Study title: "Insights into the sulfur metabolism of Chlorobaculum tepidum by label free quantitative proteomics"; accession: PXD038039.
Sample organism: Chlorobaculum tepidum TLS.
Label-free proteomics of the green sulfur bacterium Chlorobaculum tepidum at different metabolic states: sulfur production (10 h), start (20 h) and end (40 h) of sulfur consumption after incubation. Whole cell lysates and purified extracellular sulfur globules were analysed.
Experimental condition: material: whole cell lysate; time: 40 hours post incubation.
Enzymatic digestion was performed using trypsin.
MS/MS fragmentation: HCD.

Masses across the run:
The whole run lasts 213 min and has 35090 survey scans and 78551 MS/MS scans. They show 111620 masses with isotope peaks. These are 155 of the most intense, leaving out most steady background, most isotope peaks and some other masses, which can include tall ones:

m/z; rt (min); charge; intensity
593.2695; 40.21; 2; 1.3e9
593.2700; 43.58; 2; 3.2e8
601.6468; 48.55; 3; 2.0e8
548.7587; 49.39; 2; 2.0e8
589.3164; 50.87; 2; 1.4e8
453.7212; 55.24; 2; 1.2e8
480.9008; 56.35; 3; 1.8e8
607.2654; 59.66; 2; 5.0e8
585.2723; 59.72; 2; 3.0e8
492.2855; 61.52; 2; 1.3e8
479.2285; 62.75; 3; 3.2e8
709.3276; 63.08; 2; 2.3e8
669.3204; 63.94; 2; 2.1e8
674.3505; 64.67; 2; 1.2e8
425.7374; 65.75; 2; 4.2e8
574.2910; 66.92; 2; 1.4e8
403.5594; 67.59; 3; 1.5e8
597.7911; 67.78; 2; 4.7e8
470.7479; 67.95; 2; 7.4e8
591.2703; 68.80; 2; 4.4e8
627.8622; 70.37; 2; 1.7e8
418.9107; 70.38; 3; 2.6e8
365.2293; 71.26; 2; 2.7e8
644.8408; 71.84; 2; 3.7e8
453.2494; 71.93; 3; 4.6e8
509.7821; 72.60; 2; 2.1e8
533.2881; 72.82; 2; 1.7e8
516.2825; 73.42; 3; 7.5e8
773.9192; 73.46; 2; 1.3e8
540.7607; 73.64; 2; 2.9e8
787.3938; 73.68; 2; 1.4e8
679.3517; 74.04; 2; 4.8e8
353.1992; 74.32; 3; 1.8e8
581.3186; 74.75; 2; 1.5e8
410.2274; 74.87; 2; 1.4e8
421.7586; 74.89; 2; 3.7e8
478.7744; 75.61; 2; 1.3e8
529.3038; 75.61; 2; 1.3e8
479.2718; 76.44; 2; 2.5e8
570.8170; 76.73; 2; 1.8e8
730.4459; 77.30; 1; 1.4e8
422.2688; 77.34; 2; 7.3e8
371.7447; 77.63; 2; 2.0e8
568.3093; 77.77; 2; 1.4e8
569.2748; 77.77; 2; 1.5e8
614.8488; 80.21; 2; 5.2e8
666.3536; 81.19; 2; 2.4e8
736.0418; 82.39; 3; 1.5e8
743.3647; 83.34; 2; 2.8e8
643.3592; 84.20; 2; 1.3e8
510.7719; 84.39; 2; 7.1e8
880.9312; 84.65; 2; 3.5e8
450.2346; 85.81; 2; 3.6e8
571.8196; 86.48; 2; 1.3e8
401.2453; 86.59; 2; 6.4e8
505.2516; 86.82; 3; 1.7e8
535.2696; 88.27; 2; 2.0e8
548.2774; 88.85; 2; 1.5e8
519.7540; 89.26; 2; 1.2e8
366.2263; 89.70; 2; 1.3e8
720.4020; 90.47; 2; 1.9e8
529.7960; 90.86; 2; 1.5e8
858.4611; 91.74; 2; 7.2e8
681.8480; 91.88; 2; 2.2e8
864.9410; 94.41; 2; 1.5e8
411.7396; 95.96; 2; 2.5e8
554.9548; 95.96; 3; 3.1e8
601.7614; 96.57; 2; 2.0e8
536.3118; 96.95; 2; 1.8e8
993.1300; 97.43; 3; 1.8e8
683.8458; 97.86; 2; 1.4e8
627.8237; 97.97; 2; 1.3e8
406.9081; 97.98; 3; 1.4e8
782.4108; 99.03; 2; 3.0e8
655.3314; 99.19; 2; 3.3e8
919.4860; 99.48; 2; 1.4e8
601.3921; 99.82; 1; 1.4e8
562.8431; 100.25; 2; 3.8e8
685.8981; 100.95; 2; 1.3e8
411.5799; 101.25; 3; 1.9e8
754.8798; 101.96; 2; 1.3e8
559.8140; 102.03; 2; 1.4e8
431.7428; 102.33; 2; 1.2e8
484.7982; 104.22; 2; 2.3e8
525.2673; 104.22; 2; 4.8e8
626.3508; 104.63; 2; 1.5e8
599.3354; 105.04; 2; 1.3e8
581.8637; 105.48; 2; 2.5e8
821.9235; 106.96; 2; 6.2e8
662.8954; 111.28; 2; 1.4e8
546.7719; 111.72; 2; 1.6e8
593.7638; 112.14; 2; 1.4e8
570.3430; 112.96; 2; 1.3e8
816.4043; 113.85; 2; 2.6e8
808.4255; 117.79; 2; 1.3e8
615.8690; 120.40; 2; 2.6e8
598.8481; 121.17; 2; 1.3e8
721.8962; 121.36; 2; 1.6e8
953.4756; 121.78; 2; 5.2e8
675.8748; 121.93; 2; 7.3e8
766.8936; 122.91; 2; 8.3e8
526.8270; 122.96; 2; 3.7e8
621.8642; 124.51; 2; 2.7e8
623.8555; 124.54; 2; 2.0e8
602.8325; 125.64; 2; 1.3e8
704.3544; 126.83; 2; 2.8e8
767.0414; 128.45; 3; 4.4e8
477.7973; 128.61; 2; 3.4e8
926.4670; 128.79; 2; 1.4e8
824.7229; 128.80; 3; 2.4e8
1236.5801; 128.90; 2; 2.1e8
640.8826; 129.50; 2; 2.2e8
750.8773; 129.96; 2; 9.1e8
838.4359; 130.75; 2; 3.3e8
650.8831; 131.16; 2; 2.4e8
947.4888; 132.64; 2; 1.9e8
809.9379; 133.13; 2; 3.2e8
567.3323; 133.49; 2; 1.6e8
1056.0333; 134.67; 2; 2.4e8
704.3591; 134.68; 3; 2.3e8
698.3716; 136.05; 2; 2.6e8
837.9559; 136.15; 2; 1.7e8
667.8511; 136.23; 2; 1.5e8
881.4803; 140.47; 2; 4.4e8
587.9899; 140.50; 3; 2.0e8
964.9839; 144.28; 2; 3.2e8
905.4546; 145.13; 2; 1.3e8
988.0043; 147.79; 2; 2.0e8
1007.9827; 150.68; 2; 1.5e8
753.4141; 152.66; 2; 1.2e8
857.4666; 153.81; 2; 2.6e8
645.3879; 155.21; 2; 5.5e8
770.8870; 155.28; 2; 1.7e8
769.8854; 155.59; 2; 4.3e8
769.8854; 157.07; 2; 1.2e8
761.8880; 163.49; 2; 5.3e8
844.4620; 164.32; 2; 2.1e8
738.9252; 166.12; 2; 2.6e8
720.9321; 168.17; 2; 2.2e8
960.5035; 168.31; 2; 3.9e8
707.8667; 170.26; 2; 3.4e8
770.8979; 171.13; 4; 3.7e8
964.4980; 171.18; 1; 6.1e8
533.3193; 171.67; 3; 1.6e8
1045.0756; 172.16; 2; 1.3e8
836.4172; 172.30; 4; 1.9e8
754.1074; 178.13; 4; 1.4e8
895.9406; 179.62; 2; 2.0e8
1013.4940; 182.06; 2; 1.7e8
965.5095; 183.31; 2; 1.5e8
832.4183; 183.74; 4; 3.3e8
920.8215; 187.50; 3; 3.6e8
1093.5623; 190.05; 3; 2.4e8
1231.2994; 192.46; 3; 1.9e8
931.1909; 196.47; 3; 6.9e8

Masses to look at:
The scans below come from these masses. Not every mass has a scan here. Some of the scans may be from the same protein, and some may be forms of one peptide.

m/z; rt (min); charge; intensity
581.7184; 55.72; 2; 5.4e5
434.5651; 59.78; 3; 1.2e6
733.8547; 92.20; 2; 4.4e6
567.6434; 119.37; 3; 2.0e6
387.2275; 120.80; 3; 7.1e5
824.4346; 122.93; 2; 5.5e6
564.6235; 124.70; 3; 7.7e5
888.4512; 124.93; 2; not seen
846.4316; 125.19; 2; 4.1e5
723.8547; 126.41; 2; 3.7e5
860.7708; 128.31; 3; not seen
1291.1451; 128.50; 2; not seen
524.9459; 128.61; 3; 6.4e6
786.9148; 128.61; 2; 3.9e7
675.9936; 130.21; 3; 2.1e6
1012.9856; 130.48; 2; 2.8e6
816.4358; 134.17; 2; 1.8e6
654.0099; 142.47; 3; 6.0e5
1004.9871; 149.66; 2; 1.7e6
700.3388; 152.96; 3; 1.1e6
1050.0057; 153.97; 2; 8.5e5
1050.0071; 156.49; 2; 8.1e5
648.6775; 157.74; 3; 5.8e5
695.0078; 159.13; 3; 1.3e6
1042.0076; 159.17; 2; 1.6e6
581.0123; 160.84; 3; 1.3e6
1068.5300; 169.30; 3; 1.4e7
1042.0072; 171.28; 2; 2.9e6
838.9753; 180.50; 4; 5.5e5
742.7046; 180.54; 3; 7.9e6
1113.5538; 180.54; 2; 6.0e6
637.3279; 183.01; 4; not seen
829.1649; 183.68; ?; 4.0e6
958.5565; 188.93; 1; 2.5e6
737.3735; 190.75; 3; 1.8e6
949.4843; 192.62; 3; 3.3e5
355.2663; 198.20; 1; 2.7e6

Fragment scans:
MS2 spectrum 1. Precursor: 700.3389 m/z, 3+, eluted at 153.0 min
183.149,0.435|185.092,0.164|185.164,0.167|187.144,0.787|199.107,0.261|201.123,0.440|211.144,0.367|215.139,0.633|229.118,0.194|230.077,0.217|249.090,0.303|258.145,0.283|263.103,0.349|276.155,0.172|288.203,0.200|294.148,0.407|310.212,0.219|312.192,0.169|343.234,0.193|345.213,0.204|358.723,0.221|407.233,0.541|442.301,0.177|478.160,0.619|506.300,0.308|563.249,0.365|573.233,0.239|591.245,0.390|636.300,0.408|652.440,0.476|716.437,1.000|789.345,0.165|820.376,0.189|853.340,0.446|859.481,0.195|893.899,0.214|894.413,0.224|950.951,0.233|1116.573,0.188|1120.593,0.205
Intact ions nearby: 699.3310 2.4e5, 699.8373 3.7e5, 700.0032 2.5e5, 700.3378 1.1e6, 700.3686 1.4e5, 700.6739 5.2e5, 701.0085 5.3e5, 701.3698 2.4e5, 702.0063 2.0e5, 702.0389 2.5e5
Fragment assignments:
mz,ion
716.44,y6
478.16,b4
407.23,y3
652.44,y6-CH4SO
853.34,b7
294.15,y2
591.25,b5
563.25,a5
506.30,y4
249.09,b2
573.23,b5-H2O
358.72,y6^2+
310.21,int(PLV)
343.23,y3-CH4SO
442.30,y4-CH4SO
312.19,int(TPL)
789.35,b7-CH4SO
185.09,b2-CH4SO
Proposed sequence: M(+15.99)TNDIFDISDNTPLVLM(+15.99)K (confidence 90%)
From: Cysteine synthase/cystathionine beta-synthase family protein (CT1921, Q8KB68)

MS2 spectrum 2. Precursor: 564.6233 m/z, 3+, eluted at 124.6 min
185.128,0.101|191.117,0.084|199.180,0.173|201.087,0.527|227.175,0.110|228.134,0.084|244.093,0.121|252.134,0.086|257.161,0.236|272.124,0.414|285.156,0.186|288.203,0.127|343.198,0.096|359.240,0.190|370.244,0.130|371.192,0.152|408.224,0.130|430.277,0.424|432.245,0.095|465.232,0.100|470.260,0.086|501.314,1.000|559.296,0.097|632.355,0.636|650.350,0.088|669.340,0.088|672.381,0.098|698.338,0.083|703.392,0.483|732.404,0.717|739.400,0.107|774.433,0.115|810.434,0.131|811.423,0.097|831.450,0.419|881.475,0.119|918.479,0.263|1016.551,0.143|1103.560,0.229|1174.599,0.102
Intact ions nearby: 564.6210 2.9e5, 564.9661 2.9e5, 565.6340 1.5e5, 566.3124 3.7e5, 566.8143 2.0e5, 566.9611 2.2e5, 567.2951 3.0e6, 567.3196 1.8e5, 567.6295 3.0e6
Fragment assignments:
mz,ion
501.31,y5
632.36,y6
201.09,b2
703.39,y7
430.28,y4
831.45,y9
272.12,b3
918.48,y10
1103.56,y13
359.24,y3
371.19,b4
288.20,y2
774.43,y8
1174.60,y14
185.13,int(AL)
343.20,a4
Proposed sequence: AEAVFAGGASGAAMAAALR (confidence 99%)
From: Cysteine synthase/cystathionine beta-synthase family protein (CT1921, Q8KB68)

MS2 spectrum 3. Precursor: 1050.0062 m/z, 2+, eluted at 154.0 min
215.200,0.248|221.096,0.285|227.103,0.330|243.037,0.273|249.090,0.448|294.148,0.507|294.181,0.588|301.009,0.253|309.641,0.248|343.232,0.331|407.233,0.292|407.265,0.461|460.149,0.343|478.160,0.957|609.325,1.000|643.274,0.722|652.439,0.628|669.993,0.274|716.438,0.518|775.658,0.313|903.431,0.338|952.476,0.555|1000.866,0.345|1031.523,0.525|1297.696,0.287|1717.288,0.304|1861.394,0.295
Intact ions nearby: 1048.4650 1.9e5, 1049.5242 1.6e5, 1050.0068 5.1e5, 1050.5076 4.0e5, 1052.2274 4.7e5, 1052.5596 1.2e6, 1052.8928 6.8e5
Same neutral mass as scan 1, in a different charge state. Recurring here: that scan's b2, b4, y2, y3 and y6.
Fragment assignments:
mz,ion
478.16,b4
652.44,y6-CH4SO
716.44,y6
294.15,y2
249.09,b2
460.15,b4-H2O
343.23,y3-CH4SO
407.23,y3
1297.70,y12-CH4SO
221.10,a2
Proposed sequence: M(+15.99)TNDIFDISDNTPLVLM(+15.99)K (confidence 90%)
From: Cysteine synthase/cystathionine beta-synthase family protein (CT1921, Q8KB68)

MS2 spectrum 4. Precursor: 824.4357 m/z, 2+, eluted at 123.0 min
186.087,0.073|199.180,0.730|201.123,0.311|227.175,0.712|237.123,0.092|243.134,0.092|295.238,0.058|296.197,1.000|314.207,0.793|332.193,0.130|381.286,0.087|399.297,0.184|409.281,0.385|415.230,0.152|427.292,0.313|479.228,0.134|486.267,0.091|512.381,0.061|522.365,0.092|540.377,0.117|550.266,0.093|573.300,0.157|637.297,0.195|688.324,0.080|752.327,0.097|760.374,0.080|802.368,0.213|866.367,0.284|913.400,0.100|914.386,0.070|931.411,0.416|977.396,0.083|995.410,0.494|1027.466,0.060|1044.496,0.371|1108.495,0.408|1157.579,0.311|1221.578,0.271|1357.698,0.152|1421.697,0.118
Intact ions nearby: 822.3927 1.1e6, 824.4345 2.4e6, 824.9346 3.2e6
Fragment assignments:
mz,ion
296.20,b3-H2O
314.21,b3
199.18,a2
227.18,b2
995.41,y9
931.41,y9-CH4SO
1108.50,y10
409.28,b4-H2O
1044.50,y10-CH4SO
427.29,b4
201.12,y2-NH3
1157.58,y11-CH4SO
866.37,y8
1221.58,y11
802.37,y8-CH4SO
637.30,y6
399.30,a4
573.30,y6-CH4SO
1357.70,y13-CH4SO
415.23,y4-CH4SO
479.23,y4
332.19,y3
1421.70,y13
540.38,b5
752.33,y7
550.27,y5
522.37,b5-H2O
243.13,int(IE)
486.27,y5-CH4SO
977.40,y9-H2O
688.32,y7-CH4SO
186.09,int(NA)
512.38,a5
Proposed sequence: ILSILIENDSAM(+15.99)NAK (confidence 99%)
From: Cysteine synthase/cystathionine beta-synthase family protein (CT1921, Q8KB68)

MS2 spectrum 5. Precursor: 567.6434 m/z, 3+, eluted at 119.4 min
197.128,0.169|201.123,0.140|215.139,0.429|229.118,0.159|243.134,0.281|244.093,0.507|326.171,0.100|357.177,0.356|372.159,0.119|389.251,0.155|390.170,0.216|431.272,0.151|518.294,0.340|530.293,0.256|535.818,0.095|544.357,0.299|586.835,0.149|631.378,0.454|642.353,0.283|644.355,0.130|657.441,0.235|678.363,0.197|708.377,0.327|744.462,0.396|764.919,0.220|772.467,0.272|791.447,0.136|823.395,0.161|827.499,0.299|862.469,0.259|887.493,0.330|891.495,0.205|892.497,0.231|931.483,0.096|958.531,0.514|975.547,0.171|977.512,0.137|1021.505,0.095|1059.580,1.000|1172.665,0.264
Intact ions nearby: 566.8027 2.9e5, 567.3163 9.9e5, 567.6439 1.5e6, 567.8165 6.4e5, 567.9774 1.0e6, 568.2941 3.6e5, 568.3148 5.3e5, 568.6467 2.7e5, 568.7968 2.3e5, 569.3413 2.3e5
Fragment assignments:
mz,ion
1059.58,y9
958.53,y8
244.09,int(DQ)
215.14,int(IT)
357.18,int(LDQ)
887.49,y7
708.38,y12^2+
544.36,y4
772.47,y6
1172.67,y10
530.29,y9^2+
657.44,y5
764.92,y13^2+
197.13,int(IT-H2O)
229.12,int(LD)
431.27,y3
586.84,y10^2+
201.12,int(LD-CO)
Proposed sequence: TALDQITADDILQRK (confidence 99%)
From: Cysteine synthase/cystathionine beta-synthase family protein (CT1921, Q8KB68)
Probable co-eluting peptide: LEM(+15.99)LLETLR, charge 2, m/z 567.32; its peaks: b2 243.13, y3 389.25, b3 390.17, y4 518.29, y5 631.38, y6 744.46, y7 891.50

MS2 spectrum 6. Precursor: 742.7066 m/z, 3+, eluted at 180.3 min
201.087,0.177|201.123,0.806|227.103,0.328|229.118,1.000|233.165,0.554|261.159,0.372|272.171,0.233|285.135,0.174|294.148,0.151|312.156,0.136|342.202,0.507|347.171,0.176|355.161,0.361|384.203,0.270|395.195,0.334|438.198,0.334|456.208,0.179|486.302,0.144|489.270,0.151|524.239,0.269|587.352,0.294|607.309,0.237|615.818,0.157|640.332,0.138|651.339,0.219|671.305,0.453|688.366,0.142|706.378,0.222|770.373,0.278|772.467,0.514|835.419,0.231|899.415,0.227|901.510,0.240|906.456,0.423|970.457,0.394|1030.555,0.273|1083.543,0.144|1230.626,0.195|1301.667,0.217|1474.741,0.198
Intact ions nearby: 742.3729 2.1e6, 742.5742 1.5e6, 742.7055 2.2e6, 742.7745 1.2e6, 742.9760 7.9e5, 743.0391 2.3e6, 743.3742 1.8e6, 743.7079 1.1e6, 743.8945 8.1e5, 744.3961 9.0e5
Fragment assignments:
mz,ion
229.12,b2
201.12,a2
342.20,b3
671.31,y5
906.46,y8-CH4SO
970.46,y8
355.16,int(QPE)
395.20,y3
227.10,int(PE)
770.37,y6
524.24,y4
607.31,y5-CH4SO
835.42,y7-CH4SO
899.42,y7
706.38,y6-CH4SO
1474.74,y13-CH4SO
456.21,int(PEQT)
201.09,int(AE)
347.17,int(FAQ)
294.15,y2
489.27,b4
1083.54,y9
688.37,b6
640.33,int(PEQTLA)
Proposed sequence: DLIFAQPEQTLAEVFETM(+15.99)K (confidence 99%)
From: Cysteine synthase/cystathionine beta-synthase family protein (CT1921, Q8KB68)
Probable co-eluting peptide: FLVFHPAWGYFAHEYGLEQIAAEEEGKTLTPR, charge 5, m/z 742.17; its peaks: b2 261.16, y2 272.17, y4 486.30, y5 587.35, y7 772.47, y8 901.51, y9 1030.56, y11 1230.63, y12 1301.67

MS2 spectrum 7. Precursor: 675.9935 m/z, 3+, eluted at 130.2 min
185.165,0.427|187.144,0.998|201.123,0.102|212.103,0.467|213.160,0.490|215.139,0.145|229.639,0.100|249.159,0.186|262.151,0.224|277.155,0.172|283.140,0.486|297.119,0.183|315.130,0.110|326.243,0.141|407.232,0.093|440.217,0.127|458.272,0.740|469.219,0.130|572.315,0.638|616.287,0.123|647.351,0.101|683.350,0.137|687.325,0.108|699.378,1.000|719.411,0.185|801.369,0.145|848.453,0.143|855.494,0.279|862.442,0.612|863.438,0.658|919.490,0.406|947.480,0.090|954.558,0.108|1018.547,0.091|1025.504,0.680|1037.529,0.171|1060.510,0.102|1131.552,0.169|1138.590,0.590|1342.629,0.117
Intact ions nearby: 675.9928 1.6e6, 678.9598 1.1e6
Fragment assignments:
mz,ion
187.14,a2
458.27,y4
863.44,y7
572.32,y5
283.14,int(PNA)
262.15,y2
1131.55,y10-CH4SO
215.14,b2
683.35,b6
469.22,int(PNAW)
616.29,int(PNAWF)
1342.63,y11
687.33,int(PNAWFA)
1060.51,y9-CH4SO
229.64,y4^2+
Proposed sequence: TLPNAWFANM(+15.99)YQNPVSR picked at isotope +1 (confidence 85%)
From: Cysteine synthase/cystathionine beta-synthase family protein (CT1921, Q8KB68)

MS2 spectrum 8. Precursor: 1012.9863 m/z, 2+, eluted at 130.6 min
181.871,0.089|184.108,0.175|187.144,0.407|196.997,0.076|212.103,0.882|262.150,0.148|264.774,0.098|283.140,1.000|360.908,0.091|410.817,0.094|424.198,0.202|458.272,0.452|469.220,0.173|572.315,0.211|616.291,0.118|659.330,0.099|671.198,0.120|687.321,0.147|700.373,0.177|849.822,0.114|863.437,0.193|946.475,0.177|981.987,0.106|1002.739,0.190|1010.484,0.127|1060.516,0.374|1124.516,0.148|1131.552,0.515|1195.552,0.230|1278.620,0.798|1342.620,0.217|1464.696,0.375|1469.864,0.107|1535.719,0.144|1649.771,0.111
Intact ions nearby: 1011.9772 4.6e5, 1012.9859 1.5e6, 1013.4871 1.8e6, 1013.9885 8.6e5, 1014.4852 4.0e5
Fragment assignments:
mz,ion
283.14,int(PNA)
1278.62,y11-CH4SO
1131.55,y10-CH4SO
458.27,y4
187.14,a2
1464.70,y12-CH4SO
1060.52,y9-CH4SO
1195.55,y10
1342.62,y11
572.32,y5
863.44,y7
946.48,y8-CH4SO
700.37,y6
469.22,int(PNAW)
1124.52,y9
262.15,y2
687.32,int(PNAWFA)
616.29,int(PNAWF)
1649.77,y14-CH4SO
Proposed sequence: TLPNAWFANM(+15.99)YQNPVSR (confidence 99%)
From: Cysteine synthase/cystathionine beta-synthase family protein (CT1921, Q8KB68)

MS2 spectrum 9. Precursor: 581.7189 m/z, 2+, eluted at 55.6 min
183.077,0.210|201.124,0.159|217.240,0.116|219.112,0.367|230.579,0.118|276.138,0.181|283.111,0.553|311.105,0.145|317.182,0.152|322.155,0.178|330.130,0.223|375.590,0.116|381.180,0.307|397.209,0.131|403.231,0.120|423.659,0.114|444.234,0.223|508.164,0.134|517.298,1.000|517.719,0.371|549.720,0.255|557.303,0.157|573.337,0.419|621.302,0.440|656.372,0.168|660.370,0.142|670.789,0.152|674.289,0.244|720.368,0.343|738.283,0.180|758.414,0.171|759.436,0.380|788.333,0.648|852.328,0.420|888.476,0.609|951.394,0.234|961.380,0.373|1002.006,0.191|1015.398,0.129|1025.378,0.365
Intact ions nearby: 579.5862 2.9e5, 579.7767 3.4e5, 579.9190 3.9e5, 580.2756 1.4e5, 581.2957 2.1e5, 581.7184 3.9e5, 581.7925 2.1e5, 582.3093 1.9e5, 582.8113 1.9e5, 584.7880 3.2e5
Fragment assignments:
mz,ion
788.33,y6-CH4SO
283.11,a2
852.33,y6
549.72,parent-CH4SO^2+
674.29,y5-CH4SO
951.39,y7-CH4SO
444.23,y3-CH4SO
738.28,y5
322.16,y2
311.11,b2
1015.40,y7
Proposed sequence: M(+15.99)YNDDWM(+15.99)R (confidence 90%)
From: Cysteine synthase/cystathionine beta-synthase family protein (CT1921, Q8KB68)
Probable co-eluting peptide: EAEIVAM(+15.99)AGQK, charge 2, m/z 581.79; its peaks: b3 330.13, y4 403.23, y6 621.30, y7 720.37

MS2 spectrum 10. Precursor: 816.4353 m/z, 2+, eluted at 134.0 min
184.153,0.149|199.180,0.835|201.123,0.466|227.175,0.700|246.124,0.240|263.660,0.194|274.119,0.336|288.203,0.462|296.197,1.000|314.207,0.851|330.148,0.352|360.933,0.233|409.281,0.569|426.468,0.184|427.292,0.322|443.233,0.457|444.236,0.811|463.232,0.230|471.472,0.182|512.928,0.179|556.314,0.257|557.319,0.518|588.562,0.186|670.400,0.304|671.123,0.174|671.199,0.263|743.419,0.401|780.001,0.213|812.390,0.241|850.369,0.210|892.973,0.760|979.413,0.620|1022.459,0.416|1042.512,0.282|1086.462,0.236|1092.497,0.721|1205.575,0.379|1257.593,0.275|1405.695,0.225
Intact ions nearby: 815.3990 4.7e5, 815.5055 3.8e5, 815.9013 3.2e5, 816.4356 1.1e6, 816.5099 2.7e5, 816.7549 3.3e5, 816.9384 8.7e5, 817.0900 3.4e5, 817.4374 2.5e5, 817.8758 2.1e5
Compared with scan 4, this peptide measures about 16.00 Da lighter. Recurring here: that scan's b2, b3 and b4. Moved by the same mass: scan 4's y4 to 463.23, y8 to 850.37, y9 to 979.41, y10 to 1092.50, y11 to 1205.58.
Fragment assignments:
mz,ion
296.20,b3-H2O
314.21,b3
199.18,a2
1092.50,y10
227.18,b2
979.41,y9
409.28,b4-H2O
201.12,y2-NH3
1205.58,y11
427.29,b4
463.23,y4
1405.70,y13
850.37,y8
Proposed sequence: ILSILIENDSAMNAK (confidence 99%)
From: Cysteine synthase/cystathionine beta-synthase family protein (CT1921, Q8KB68)

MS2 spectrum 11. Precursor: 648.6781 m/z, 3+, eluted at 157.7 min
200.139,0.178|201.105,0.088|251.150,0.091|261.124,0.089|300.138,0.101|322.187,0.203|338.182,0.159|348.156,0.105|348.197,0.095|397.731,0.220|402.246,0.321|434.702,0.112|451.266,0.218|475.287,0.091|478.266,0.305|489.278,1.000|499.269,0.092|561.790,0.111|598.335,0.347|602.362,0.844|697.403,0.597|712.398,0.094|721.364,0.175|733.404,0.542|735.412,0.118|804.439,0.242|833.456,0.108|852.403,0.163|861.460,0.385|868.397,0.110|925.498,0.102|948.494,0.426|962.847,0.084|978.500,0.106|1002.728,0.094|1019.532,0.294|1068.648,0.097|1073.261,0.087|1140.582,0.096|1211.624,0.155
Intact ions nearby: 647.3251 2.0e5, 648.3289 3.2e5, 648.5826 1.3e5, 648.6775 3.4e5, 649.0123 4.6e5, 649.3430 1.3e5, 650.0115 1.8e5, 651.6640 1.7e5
Fragment assignments:
mz,ion
489.28,y5
602.36,y6
697.40,b6
733.40,y7
948.49,y10
861.46,y9
598.34,b5
402.25,y4
1019.53,y11
804.44,y8
397.73,b7^2+
451.27,b4
338.18,b3
1211.62,b12
561.79,b11-H2O^2+
925.50,b8
300.14,int(PMA)
1140.58,b11
499.27,int(THLF)
251.15,int(HL)
Proposed sequence: VTHLFVPMASGAMISGIGR (confidence 99%)
From: Cysteine synthase/cystathionine beta-synthase family protein (CT1921, Q8KB68)

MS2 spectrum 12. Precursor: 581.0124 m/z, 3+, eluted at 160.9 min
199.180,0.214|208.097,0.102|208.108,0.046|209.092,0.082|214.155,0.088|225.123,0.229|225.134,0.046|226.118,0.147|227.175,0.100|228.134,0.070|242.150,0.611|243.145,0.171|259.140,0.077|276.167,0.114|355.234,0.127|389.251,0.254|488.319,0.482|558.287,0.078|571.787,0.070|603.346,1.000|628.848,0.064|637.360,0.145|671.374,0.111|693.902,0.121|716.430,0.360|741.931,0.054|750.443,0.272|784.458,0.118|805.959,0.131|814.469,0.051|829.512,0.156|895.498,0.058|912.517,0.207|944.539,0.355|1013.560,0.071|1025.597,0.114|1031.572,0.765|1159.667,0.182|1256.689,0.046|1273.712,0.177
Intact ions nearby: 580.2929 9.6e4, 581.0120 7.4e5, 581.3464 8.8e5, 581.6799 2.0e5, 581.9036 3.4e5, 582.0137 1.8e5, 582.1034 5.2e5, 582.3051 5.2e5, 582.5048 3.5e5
Fragment assignments:
mz,ion
603.35,y5
1031.57,y9
242.15,b2
488.32,y4
716.43,y6
944.54,y8
750.44,y13^2+
389.25,y3
225.12,b2-NH3
199.18,int(LI-CO)
912.52,b8
1159.67,y10
1273.71,y11
243.15,int(NK)
829.51,y7
637.36,y11^2+
805.96,y14-NH3^2+
355.23,b3
693.90,y12^2+
1025.60,b9
276.17,y2
227.18,int(LI)
214.16,a2
259.14,y2-NH3
1013.56,y9-H2O
228.13,int(IN)
628.85,y11-NH3^2+
741.93,y13-NH3^2+
814.47,y14^2+
1256.69,y11-NH3
Proposed sequence: LQLINKSDLIDVLTR (confidence 99%)
From: Cysteine synthase/cystathionine beta-synthase family protein (CT1921, Q8KB68)

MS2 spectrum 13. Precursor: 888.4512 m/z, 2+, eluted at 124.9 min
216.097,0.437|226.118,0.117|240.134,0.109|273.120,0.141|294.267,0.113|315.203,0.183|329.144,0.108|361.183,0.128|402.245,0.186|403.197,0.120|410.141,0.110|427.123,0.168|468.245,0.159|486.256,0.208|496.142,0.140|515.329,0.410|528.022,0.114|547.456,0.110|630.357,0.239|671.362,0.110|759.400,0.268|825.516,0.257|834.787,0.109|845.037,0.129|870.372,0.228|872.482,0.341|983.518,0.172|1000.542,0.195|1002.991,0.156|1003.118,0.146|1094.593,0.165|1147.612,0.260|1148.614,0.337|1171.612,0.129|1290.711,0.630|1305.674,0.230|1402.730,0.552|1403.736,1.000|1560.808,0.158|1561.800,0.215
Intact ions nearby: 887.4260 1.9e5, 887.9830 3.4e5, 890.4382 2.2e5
Fragment assignments:
mz,ion
1402.73,y13
216.10,b2
515.33,y5
872.48,y8
1148.61,y10 isotope
759.40,y7
1147.61,y10
630.36,y6
1305.67,y12
1561.80,y15 isotope
1000.54,y9
402.25,y4
983.52,y9-NH3
1560.81,y15
273.12,b3
403.20,int(PSAF)
Proposed sequence: SQGTPSAFQLEDIGAVR (confidence 99%)
From: Cysteine synthase/cystathionine beta-synthase family protein (CT1921, Q8KB68)

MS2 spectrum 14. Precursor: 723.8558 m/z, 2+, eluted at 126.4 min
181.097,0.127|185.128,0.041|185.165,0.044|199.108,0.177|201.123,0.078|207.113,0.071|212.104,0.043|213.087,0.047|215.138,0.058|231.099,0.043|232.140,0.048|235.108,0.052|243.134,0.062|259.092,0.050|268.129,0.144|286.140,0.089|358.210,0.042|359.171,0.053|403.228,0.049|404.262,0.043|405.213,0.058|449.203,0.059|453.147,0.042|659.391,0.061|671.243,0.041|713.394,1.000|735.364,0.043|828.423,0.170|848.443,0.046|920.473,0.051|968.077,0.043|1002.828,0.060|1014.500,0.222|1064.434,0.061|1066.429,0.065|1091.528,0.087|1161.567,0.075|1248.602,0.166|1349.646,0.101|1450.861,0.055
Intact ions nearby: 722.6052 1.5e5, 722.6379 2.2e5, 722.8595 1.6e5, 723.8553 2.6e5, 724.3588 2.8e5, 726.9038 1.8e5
Fragment assignments:
mz,ion
713.39,y6
1014.50,y8
199.11,b2
828.42,y7
1248.60,y10
268.13,b3-H2O
181.10,b2-H2O
1349.65,y11
286.14,b3
1161.57,y9
207.11,int(SF-CO)
235.11,int(SF)
403.23,y3
213.09,int(DP)
212.10,int(PN)
Proposed sequence: PTSFWDPNVIDR (confidence 99%)
From: Cysteine synthase/cystathionine beta-synthase family protein (CT1921, Q8KB68)

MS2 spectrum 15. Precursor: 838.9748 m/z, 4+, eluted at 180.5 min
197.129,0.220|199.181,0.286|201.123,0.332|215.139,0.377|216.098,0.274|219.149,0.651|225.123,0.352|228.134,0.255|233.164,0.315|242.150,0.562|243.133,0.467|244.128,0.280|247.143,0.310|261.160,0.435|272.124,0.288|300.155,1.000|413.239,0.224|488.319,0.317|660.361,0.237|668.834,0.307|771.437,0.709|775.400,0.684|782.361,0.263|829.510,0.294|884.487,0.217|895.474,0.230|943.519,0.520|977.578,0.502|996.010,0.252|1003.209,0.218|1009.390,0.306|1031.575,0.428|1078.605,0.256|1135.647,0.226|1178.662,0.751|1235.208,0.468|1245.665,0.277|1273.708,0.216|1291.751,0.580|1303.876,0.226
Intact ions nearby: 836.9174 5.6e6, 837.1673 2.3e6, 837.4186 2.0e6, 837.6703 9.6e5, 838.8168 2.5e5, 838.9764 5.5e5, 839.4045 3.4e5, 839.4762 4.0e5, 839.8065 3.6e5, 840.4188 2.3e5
Against scan 12, the neutral mass is about 1611.85 Da heavier. The peaks in common include that scan's b2, y4, y7, y9 and y11.
Fragment assignments:
mz,ion
1178.66,y21^2+
1291.75,y23^2+
242.15,b2
977.58,y17^2+
1235.21,y22^2+
1031.58,y9
225.12,b2-NH3
488.32,y4
829.51,y7
244.13,int(SGV)
216.10,int(ASG)
1078.61,y19^2+
884.49,b9
1273.71,y11
Proposed sequence: LQTNASGVLISLSDGRLQLINKSDLIDVLTR (confidence 90%)
From: Cysteine synthase/cystathionine beta-synthase family protein (CT1921, Q8KB68)

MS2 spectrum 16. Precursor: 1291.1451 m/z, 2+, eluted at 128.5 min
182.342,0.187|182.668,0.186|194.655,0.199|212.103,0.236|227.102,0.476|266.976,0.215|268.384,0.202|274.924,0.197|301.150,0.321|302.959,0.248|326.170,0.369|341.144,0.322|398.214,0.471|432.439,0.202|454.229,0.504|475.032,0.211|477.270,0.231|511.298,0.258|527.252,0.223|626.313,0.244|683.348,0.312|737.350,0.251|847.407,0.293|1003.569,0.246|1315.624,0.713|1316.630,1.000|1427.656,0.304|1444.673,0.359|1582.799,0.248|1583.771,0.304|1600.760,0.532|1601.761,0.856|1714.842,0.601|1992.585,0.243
Fragment assignments:
mz,ion
1316.63,y13 isotope
1601.76,y16 isotope
1315.62,y13
1600.76,y16
398.21,y4
326.17,int(PEV)
1444.67,y14
341.14,int(NPE)
301.15,b3
683.35,y7
1427.66,y14-NH3
511.30,y5
737.35,b7-H2O
626.31,b6
527.25,b5
Proposed sequence: SVNPEVQ(+0.98)IIGVEPEGSVYGDLHGGK (confidence 50%); alternatively SVNPEVQIIGVEPEGSVYGDLHGGK picked at isotope +1 (confidence 35%)
From: Cysteine synthase/cystathionine beta-synthase family protein (CT1921, Q8KB68)

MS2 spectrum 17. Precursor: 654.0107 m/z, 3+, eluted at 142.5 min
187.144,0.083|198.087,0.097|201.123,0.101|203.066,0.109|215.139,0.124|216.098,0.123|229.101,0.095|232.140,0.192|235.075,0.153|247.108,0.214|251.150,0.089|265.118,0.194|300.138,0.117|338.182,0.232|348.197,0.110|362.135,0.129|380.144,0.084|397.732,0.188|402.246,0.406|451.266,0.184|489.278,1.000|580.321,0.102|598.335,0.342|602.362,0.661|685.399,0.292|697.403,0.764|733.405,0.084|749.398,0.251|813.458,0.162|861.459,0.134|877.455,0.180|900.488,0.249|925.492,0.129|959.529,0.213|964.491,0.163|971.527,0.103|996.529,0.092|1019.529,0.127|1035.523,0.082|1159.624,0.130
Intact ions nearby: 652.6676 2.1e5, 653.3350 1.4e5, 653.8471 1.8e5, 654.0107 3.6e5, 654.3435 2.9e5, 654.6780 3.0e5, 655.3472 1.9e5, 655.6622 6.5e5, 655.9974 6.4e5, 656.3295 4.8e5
Compared with scan 11, this peptide measures about 16.00 Da heavier. Recurring here: that scan's b4, b5, b6, b7^2+, b8, y4, y5 and y6. Moved by the same mass: scan 11's y7 to 749.40, y9 to 877.46, y10 to 964.49, y11 to 1035.52.
Fragment assignments:
mz,ion
489.28,y5
697.40,b6
602.36,y6
402.25,y4
598.34,b5
685.40,y7-CH4SO
749.40,y7
900.49,y10-CH4SO
338.18,b3
232.14,y2
397.73,b7^2+
451.27,b4
877.46,y9
964.49,y10
813.46,y9-CH4SO
925.49,b8
216.10,int(ASG)
300.14,int(PMA)
971.53,y11-CH4SO
580.32,b5-H2O
201.12,b2
198.09,int(ASG-H2O)
229.10,int(PM)
996.53,b9
251.15,int(HL)
1035.52,y11
Proposed sequence: VTHLFVPMASGAM(+15.99)ISGIGR (confidence 99%)
From: Cysteine synthase/cystathionine beta-synthase family protein (CT1921, Q8KB68)

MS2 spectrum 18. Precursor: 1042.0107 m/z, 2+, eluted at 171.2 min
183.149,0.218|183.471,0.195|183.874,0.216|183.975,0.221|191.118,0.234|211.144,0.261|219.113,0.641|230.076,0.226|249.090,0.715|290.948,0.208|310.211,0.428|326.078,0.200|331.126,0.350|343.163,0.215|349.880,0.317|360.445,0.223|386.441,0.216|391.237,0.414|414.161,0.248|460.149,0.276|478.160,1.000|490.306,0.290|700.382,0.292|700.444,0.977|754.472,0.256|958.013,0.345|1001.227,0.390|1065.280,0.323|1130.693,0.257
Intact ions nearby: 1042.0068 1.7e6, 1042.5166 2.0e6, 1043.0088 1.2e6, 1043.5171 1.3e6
Compared with scan 1, this peptide measures about 15.99 Da lighter. Shared peaks include that scan's b2 and b4. Shifted by that mass: scan 1's y3 to 391.24, y4 to 490.31, y6 to 700.44.
Fragment assignments:
mz,ion
478.16,b4
700.44,y6
249.09,b2
310.21,int(PLV)
391.24,y3
331.13,int(TND)
490.31,y4
460.15,b4-H2O
414.16,b4-CH4SO
343.16,int(NDI)
Proposed sequence: M(+15.99)TNDIFDISDNTPLVLMK (confidence 90%)
From: Cysteine synthase/cystathionine beta-synthase family protein (CT1921, Q8KB68)

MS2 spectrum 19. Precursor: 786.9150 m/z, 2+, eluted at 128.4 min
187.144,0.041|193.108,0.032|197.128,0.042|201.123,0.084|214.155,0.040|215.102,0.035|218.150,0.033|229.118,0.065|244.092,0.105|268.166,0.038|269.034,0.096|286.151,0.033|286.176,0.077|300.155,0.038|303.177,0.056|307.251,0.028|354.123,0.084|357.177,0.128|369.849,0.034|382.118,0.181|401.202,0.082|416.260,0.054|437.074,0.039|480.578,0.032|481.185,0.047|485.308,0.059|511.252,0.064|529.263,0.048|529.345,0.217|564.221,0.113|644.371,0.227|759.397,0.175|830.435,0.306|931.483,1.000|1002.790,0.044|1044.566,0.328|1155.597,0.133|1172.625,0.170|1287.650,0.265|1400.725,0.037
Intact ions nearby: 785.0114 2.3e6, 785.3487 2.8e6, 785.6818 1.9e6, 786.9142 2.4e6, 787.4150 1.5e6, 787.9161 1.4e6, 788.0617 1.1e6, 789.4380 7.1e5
Compared with scan 5, the neutral mass is about 128.09 Da lighter. Moved by the same mass: that scan's y3 to 303.18 (y2 here), y4 to 416.26 (y3 here), y5 to 529.35 (y4 here), y6 to 644.37 (y5 here), y7 to 759.40 (y6 here).
Fragment assignments:
mz,ion
931.48,y8
1044.57,y9
830.44,y7
1287.65,y11
644.37,y5
529.35,y4
759.40,y6
1172.63,y10
1155.60,y10-NH3
357.18,int(LDQ)
244.09,int(DQ)
201.12,int(LD-CO)
401.20,b4
286.18,b3
229.12,int(LD)
511.25,b5-H2O
303.18,y2
416.26,y3
529.26,b5
268.17,b3-H2O
300.16,int(ALD)
1400.73,y12
286.15,y2-NH3
Proposed sequence: TALDQITADDILQR (confidence 99%)
From: Cysteine synthase/cystathionine beta-synthase family protein (CT1921, Q8KB68)

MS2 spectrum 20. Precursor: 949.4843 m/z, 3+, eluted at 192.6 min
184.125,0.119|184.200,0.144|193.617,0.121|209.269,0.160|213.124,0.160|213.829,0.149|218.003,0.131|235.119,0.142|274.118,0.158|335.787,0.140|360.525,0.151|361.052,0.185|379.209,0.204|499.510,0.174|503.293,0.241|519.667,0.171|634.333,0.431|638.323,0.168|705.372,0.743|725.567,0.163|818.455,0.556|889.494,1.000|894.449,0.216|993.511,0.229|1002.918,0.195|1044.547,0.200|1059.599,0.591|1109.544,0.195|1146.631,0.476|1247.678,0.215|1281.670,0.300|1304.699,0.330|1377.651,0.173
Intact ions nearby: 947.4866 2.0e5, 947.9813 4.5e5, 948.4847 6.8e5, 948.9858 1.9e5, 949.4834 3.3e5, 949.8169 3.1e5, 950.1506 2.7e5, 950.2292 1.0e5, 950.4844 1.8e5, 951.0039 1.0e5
Fragment assignments:
mz,ion
889.49,y9
705.37,y7
1059.60,y11
818.46,y8
1146.63,y12
634.33,y6
1304.70,y14
503.29,y5
993.51,b10
894.45,b9
1247.68,y13
379.21,b4
1044.55,b11-CH4SO
1377.65,b13-H2O
235.12,int(HP)
Proposed sequence: GAIHPGM(+15.99)TLVDWTFGTSGIALAMAAVSR (confidence 90%)
From: Cysteine synthase/cystathionine beta-synthase family protein (CT1921, Q8KB68)

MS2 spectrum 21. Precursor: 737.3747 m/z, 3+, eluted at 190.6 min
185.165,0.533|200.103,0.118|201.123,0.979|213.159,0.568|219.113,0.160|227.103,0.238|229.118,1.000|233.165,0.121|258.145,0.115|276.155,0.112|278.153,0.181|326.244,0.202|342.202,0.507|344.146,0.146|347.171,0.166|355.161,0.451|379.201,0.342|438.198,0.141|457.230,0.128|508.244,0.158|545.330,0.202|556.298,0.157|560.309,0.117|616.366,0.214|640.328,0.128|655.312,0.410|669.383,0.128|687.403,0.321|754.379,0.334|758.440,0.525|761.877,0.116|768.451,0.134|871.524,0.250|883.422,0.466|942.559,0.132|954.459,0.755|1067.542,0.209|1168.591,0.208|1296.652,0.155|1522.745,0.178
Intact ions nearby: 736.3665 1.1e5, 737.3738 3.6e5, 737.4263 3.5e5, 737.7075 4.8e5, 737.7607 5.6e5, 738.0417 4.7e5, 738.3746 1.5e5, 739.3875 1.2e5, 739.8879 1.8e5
Relative to scan 6, the neutral mass is about 16.00 Da lighter. The peaks in common include scan 6's b2 and b3. Shifted by that mass: that scan's y2 to 278.15, y3 to 379.20, y4 to 508.24, y5 to 655.31, y6 to 754.38.
Fragment assignments:
mz,ion
229.12,b2
201.12,a2
954.46,y8
342.20,b3
883.42,y7
355.16,int(QPE)
655.31,y5
379.20,y3
754.38,y6
227.10,int(PE)
1067.54,y9
1168.59,y10
278.15,y2
1522.75,y13
347.17,int(FAQ)
219.11,int(FA)
508.24,y4
1296.65,y11
640.33,int(PEQTLA)
200.10,int(AQ)
560.31,b5
761.88,y13^2+
Proposed sequence: DLIFAQPEQTLAEVFETMK (confidence 99%)
From: Cysteine synthase/cystathionine beta-synthase family protein (CT1921, Q8KB68)

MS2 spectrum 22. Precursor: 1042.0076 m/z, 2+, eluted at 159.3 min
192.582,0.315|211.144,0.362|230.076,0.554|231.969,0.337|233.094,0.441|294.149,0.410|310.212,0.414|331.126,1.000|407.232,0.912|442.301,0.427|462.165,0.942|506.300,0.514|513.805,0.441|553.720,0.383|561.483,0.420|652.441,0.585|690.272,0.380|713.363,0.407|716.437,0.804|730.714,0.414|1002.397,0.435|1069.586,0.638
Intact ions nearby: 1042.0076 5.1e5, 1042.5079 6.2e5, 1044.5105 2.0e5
Compared with scan 1, the neutral mass is about 15.99 Da lighter. The peaks in common include scan 1's y2, y3, y4 and y6. Shifted by that mass: scan 1's b2 to 233.09, b4 to 462.17.
Fragment assignments:
mz,ion
331.13,int(TND)
462.17,b4
407.23,y3
716.44,y6
1069.59,y10-CH4SO
652.44,y6-CH4SO
506.30,y4
233.09,b2
442.30,y4-CH4SO
310.21,int(PLV)
294.15,y2
Proposed sequence: MTNDIFDISDNTPLVLM(+15.99)K (confidence 90%)
From: Cysteine synthase/cystathionine beta-synthase family protein (CT1921, Q8KB68)

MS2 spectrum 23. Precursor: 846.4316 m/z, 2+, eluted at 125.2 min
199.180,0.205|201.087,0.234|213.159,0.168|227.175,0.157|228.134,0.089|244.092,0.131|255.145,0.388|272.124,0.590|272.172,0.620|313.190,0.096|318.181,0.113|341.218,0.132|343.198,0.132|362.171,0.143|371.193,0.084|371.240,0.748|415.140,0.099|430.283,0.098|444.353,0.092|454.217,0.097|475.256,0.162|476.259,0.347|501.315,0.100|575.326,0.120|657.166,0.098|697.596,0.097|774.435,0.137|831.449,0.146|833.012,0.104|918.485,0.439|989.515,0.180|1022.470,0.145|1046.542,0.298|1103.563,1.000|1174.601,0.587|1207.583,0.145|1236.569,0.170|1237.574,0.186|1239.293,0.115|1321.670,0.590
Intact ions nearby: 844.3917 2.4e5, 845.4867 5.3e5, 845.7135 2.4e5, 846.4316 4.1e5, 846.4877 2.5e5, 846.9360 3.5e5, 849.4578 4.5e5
Same neutral mass as scan 2, at another charge. Recurring here: scan 2's b4, y4, y5, y8, y9, y10, y13 and y14.
Fragment assignments:
mz,ion
1103.56,y13
272.12,b3
1321.67,y15
1174.60,y14
918.49,y10
1046.54,y12
201.09,b2
989.52,y11
831.45,y9
774.44,y8
343.20,a4
318.18,int(AVF)
501.32,y5
430.28,y4
371.19,b4
Proposed sequence: AEAVFAGGASGAAMAAALR (confidence 99%)
From: Cysteine synthase/cystathionine beta-synthase family protein (CT1921, Q8KB68)

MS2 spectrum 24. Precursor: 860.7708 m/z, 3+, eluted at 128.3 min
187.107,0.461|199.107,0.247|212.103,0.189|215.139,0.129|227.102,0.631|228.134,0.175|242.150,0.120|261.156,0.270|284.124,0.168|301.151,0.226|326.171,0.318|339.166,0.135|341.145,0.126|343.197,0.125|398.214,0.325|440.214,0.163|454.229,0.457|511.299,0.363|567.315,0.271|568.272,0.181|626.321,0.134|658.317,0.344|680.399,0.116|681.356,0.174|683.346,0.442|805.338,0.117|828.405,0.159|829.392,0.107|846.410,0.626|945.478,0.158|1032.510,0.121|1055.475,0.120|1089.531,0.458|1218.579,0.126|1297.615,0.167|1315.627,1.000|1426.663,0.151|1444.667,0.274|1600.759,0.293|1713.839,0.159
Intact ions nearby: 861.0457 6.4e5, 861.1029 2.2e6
Fragment assignments:
mz,ion
1315.63,y13
227.10,int(PE)
846.41,y8
187.11,b2
1089.53,y11
454.23,int(PEVQ)
683.35,y7
511.30,y5
658.32,y13^2+
398.21,y4
326.17,int(PEV)
1600.76,y16
1444.67,y14
567.32,int(PEVQI)
261.16,y3
199.11,int(PE-CO)
301.15,b3
212.10,int(NP)
228.13,int(VQ)
284.12,b3-NH3
1297.62,y13-H2O
440.21,int(VNPE)
1713.84,y17
828.41,y8-H2O
945.48,y9
1426.66,y14-H2O
341.15,int(NPE)
1218.58,y12
1032.51,y10
242.15,int(QI)
680.40,int(PEVQII)
Proposed sequence: SVNPEVQIIGVEPEGSVYGDLHGGK (confidence 99%)
From: Cysteine synthase/cystathionine beta-synthase family protein (CT1921, Q8KB68)

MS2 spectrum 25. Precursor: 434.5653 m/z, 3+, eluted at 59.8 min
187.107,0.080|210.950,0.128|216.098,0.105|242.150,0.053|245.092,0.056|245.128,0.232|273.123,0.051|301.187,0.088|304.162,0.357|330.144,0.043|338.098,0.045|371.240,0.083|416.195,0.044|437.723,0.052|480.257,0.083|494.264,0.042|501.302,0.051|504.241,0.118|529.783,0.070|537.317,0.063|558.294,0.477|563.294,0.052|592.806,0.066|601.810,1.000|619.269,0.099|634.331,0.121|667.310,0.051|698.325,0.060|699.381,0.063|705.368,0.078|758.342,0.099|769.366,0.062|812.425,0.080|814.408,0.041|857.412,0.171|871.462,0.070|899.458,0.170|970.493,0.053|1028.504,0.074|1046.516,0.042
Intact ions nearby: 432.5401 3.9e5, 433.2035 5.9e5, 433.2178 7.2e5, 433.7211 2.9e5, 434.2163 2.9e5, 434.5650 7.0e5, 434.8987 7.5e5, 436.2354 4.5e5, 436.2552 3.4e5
Fragment assignments:
mz,ion
601.81,y11^2+
558.29,y10^2+
304.16,y2
857.41,y7-NH3
504.24,y4
216.10,int(SGA)
758.34,y6-NH3
619.27,y5
187.11,b2
529.78,y9^2+
592.81,y11-H2O^2+
970.49,y8-NH3
242.15,int(GAI)
437.72,y7^2+
494.26,y8^2+
Proposed sequence: VSGAIVRDAEER (confidence 99%)
From: Cysteine synthase/cystathionine beta-synthase family protein (CT1921, Q8KB68)

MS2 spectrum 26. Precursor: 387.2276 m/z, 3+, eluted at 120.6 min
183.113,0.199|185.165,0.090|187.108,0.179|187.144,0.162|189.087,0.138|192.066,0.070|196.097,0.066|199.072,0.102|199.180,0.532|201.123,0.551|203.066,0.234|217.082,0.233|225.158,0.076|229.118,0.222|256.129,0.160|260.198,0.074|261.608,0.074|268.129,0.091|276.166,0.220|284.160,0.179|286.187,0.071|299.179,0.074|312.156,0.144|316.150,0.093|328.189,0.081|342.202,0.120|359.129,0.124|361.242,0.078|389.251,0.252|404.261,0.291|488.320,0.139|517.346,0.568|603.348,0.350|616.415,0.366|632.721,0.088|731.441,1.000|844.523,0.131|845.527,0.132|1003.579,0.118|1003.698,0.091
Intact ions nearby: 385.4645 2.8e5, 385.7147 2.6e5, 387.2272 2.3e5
Fragment assignments:
mz,ion
731.44,y6
517.35,y4
616.42,y5
404.26,y3
203.07,b2
845.53,y7 isotope
844.52,y7
342.20,int(DLI)
316.15,b3
328.19,int(IDV)
286.19,y2-NH3
Proposed sequence: SDLIDVLTRK (confidence 99%)
From: Cysteine synthase/cystathionine beta-synthase family protein (CT1921, Q8KB68)

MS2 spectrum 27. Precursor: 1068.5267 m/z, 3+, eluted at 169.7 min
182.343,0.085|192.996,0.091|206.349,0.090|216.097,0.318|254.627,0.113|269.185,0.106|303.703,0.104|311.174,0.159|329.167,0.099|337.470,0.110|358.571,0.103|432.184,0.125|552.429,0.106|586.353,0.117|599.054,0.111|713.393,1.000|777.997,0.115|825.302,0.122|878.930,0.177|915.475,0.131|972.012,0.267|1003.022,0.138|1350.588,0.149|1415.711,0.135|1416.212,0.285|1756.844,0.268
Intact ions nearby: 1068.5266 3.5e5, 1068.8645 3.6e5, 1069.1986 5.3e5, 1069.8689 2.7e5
Fragment assignments:
mz,ion
713.39,y6
216.10,b2
1416.21,y25^2+ isotope
972.01,y17^2+
311.17,int(PNV)
1415.71,y25^2+
915.48,y16^2+
Proposed sequence: SQGTPSAFQLEDIGAVRPTSFWDPNVIDR (confidence 60%)
From: Cysteine synthase/cystathionine beta-synthase family protein (CT1921, Q8KB68), if the peptide is right

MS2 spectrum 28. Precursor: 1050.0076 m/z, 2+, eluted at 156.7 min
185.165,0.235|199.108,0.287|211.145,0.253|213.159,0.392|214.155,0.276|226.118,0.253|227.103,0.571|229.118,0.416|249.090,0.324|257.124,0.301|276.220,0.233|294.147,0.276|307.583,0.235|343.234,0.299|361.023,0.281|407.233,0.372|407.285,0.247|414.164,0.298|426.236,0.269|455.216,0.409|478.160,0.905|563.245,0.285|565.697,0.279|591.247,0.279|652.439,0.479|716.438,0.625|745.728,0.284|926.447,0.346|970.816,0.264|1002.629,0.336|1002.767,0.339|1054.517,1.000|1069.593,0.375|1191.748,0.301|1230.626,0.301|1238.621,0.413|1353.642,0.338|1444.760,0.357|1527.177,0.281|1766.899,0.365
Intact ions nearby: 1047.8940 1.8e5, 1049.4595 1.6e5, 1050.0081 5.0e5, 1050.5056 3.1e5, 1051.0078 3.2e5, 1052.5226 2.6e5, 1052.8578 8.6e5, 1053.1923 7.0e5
The same precursor as scan 3, but 3 min later. Recurring here: that scan's b2, b4, y2, y3 and y6.
Fragment assignments:
mz,ion
478.16,b4
716.44,y6
652.44,y6-CH4SO
1069.59,y10-CH4SO
407.23,y3
1444.76,y13-CH4SO
249.09,b2
343.23,y3-CH4SO
414.16,b4-CH4SO
563.25,a5
591.25,b5
294.15,y2
Proposed sequence: M(+15.99)TNDIFDISDNTPLVLM(+15.99)K (confidence 90%)
From: Cysteine synthase/cystathionine beta-synthase family protein (CT1921, Q8KB68)

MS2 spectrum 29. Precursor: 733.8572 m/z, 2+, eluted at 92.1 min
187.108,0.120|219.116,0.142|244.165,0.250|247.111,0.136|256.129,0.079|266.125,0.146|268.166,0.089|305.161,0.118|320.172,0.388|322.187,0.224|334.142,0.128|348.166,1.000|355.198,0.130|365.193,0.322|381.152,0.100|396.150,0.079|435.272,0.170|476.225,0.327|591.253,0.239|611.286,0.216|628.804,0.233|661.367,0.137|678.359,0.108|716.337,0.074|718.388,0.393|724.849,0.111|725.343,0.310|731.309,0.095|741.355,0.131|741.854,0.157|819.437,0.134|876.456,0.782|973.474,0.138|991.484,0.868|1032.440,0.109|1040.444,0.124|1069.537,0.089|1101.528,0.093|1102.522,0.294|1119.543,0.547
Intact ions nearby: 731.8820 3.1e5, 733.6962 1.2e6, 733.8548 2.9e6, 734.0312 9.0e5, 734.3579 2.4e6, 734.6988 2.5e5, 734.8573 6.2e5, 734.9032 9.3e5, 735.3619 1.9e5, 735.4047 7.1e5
Fragment assignments:
mz,ion
348.17,b3
991.48,y9
876.46,y8
1119.54,y10
718.39,y6
320.17,a3
476.23,b4
365.19,int(VHQ)
725.34,parent-NH3^2+
1102.52,y10-NH3
591.25,b5
628.80,y11^2+
322.19,y2
435.27,y3
266.13,int(HQ)
973.47,y9-H2O
661.37,y5
819.44,y7
305.16,y2-NH3
724.85,parent-H2O^2+
1032.44,b10
381.15,int(HQD)
731.31,b7-H2O
1101.53,y10-H2O
256.13,int(TGP)
Proposed sequence: (-17.03)-QVHQDGTGPEIFR (confidence 99%)
From: Cysteine synthase/cystathionine beta-synthase family protein (CT1921, Q8KB68)

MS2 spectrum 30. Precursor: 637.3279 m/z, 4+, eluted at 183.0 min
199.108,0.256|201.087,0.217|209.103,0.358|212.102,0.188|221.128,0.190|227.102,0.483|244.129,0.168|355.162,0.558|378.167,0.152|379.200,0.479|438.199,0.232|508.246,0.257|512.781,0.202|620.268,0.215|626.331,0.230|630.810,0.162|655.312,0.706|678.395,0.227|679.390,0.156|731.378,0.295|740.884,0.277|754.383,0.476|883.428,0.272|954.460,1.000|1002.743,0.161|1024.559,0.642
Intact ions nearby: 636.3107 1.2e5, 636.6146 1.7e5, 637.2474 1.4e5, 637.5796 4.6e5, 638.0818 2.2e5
Compared with scan 21, the neutral mass is about 336.18 Da heavier. The peaks in common include scan 21's y3, y4, y5, y6, y7 and y8. Moved by the same mass: that scan's b3 to 678.40 (b6 here).
Fragment assignments:
mz,ion
954.46,y8
655.31,y5
1024.56,b9
355.16,int(QPE)
227.10,int(PE)
379.20,y3
754.38,y6
209.10,b2
731.38,b13-H2O^2+
883.43,y7
508.25,y4
199.11,int(PE-CO)
678.40,b6
201.09,int(AE)
512.78,b9^2+
244.13,int(KD)
378.17,int(FET)
Proposed sequence: AHKDLIFAQPEQTLAEVFETMK (confidence 90%)
From: Cysteine synthase/cystathionine beta-synthase family protein (CT1921, Q8KB68)

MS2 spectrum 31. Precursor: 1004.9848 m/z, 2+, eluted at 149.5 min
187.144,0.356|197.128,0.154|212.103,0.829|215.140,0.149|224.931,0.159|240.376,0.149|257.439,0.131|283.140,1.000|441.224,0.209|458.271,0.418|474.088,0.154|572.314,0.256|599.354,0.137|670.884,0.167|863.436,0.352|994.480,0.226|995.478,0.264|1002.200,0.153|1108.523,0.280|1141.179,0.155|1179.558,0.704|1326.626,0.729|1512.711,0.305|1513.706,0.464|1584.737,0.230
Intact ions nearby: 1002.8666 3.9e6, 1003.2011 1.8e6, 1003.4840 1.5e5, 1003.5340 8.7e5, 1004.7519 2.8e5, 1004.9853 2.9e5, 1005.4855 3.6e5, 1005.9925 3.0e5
Relative to scan 8, this peptide measures about 16.00 Da lighter. Shared peaks include that scan's y4, y5 and y7. Moved by the same mass: that scan's y9 to 1108.52, y10 to 1179.56, y11 to 1326.63.
Fragment assignments:
mz,ion
283.14,int(PNA)
212.10,int(PN)
1326.63,y11
1179.56,y10
1513.71,y12 isotope
458.27,y4
187.14,a2
863.44,y7
1512.71,y12
1108.52,y9
995.48,y8 isotope
572.31,y5
994.48,y8
197.13,b2-H2O
215.14,b2
Proposed sequence: TLPNAWFANMYQNPVSR (confidence 99%)
From: Cysteine synthase/cystathionine beta-synthase family protein (CT1921, Q8KB68)

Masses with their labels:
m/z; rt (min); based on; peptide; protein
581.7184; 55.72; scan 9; M(+15.99)YNDDWM(+15.99)R; Cysteine synthase/cystathionine beta-synthase family protein (Q8KB68)
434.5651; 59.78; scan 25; VSGAIVRDAEER; Cysteine synthase/cystathionine beta-synthase family protein (Q8KB68)
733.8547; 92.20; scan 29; (-17.03)-QVHQDGTGPEIFR; Cysteine synthase/cystathionine beta-synthase family protein (Q8KB68)
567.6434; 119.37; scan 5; TALDQITADDILQRK; Cysteine synthase/cystathionine beta-synthase family protein (Q8KB68)
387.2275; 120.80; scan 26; SDLIDVLTRK; Cysteine synthase/cystathionine beta-synthase family protein (Q8KB68)
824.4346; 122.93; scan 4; ILSILIENDSAM(+15.99)NAK; Cysteine synthase/cystathionine beta-synthase family protein (Q8KB68)
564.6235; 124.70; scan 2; AEAVFAGGASGAAMAAALR; Cysteine synthase/cystathionine beta-synthase family protein (Q8KB68)
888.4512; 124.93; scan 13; SQGTPSAFQLEDIGAVR; Cysteine synthase/cystathionine beta-synthase family protein (Q8KB68)
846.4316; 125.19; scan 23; AEAVFAGGASGAAMAAALR; Cysteine synthase/cystathionine beta-synthase family protein (Q8KB68)
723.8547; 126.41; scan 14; PTSFWDPNVIDR; Cysteine synthase/cystathionine beta-synthase family protein (Q8KB68)
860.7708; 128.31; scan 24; SVNPEVQIIGVEPEGSVYGDLHGGK; Cysteine synthase/cystathionine beta-synthase family protein (Q8KB68)
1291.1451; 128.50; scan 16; SVNPEVQ(+0.98)IIGVEPEGSVYGDLHGGK (uncertain); Cysteine synthase/cystathionine beta-synthase family protein (Q8KB68)
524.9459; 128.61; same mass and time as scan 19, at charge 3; TALDQITADDILQR; Cysteine synthase/cystathionine beta-synthase family protein (Q8KB68)
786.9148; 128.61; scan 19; TALDQITADDILQR; Cysteine synthase/cystathionine beta-synthase family protein (Q8KB68)
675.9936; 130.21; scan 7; TLPNAWFANM(+15.99)YQNPVSR picked at isotope +1; Cysteine synthase/cystathionine beta-synthase family protein (Q8KB68)
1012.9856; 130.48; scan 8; TLPNAWFANM(+15.99)YQNPVSR; Cysteine synthase/cystathionine beta-synthase family protein (Q8KB68)
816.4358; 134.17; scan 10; ILSILIENDSAMNAK; Cysteine synthase/cystathionine beta-synthase family protein (Q8KB68)
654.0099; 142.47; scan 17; VTHLFVPMASGAM(+15.99)ISGIGR; Cysteine synthase/cystathionine beta-synthase family protein (Q8KB68)
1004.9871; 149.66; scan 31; TLPNAWFANMYQNPVSR; Cysteine synthase/cystathionine beta-synthase family protein (Q8KB68)
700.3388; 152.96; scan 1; M(+15.99)TNDIFDISDNTPLVLM(+15.99)K; Cysteine synthase/cystathionine beta-synthase family protein (Q8KB68)
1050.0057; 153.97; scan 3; M(+15.99)TNDIFDISDNTPLVLM(+15.99)K; Cysteine synthase/cystathionine beta-synthase family protein (Q8KB68)
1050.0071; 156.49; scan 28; M(+15.99)TNDIFDISDNTPLVLM(+15.99)K; Cysteine synthase/cystathionine beta-synthase family protein (Q8KB68)
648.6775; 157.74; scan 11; VTHLFVPMASGAMISGIGR; Cysteine synthase/cystathionine beta-synthase family protein (Q8KB68)
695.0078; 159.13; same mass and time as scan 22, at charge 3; MTNDIFDISDNTPLVLM(+15.99)K; Cysteine synthase/cystathionine beta-synthase family protein (Q8KB68)
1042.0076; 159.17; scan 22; MTNDIFDISDNTPLVLM(+15.99)K; Cysteine synthase/cystathionine beta-synthase family protein (Q8KB68)
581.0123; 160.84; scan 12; LQLINKSDLIDVLTR; Cysteine synthase/cystathionine beta-synthase family protein (Q8KB68)
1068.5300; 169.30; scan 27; SQGTPSAFQLEDIGAVRPTSFWDPNVIDR (uncertain); Cysteine synthase/cystathionine beta-synthase family protein (Q8KB68), if the peptide is right
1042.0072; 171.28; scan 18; M(+15.99)TNDIFDISDNTPLVLMK; Cysteine synthase/cystathionine beta-synthase family protein (Q8KB68)
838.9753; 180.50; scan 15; LQTNASGVLISLSDGRLQLINKSDLIDVLTR; Cysteine synthase/cystathionine beta-synthase family protein (Q8KB68)
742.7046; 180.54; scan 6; DLIFAQPEQTLAEVFETM(+15.99)K; Cysteine synthase/cystathionine beta-synthase family protein (Q8KB68)
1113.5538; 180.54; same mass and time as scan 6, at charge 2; DLIFAQPEQTLAEVFETM(+15.99)K; Cysteine synthase/cystathionine beta-synthase family protein (Q8KB68)
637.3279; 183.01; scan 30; AHKDLIFAQPEQTLAEVFETMK; Cysteine synthase/cystathionine beta-synthase family protein (Q8KB68)
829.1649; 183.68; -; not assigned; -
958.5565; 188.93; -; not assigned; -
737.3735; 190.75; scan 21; DLIFAQPEQTLAEVFETMK; Cysteine synthase/cystathionine beta-synthase family protein (Q8KB68)
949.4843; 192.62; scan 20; GAIHPGM(+15.99)TLVDWTFGTSGIALAMAAVSR; Cysteine synthase/cystathionine beta-synthase family protein (Q8KB68)
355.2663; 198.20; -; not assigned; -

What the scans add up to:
- Scans 1, 2, 3, 4, 5, 6, 7, 8, 9, 10, 11, 12, 13, 14, 15, 16, 17, 18, 19, 20, 21, 22, 23, 24, 25, 26, 28, 29, 30 and 31: 19 peptides of Cysteine synthase/cystathionine beta-synthase family protein (CT1921, Q8KB68). These scans cover residues 1-18, 45-84, 136-165, 171-189, 193-246, 265-283, 309-316, 326-362, 386-400 and 425-456 of its 456 residues. Scan 27 may belong here too.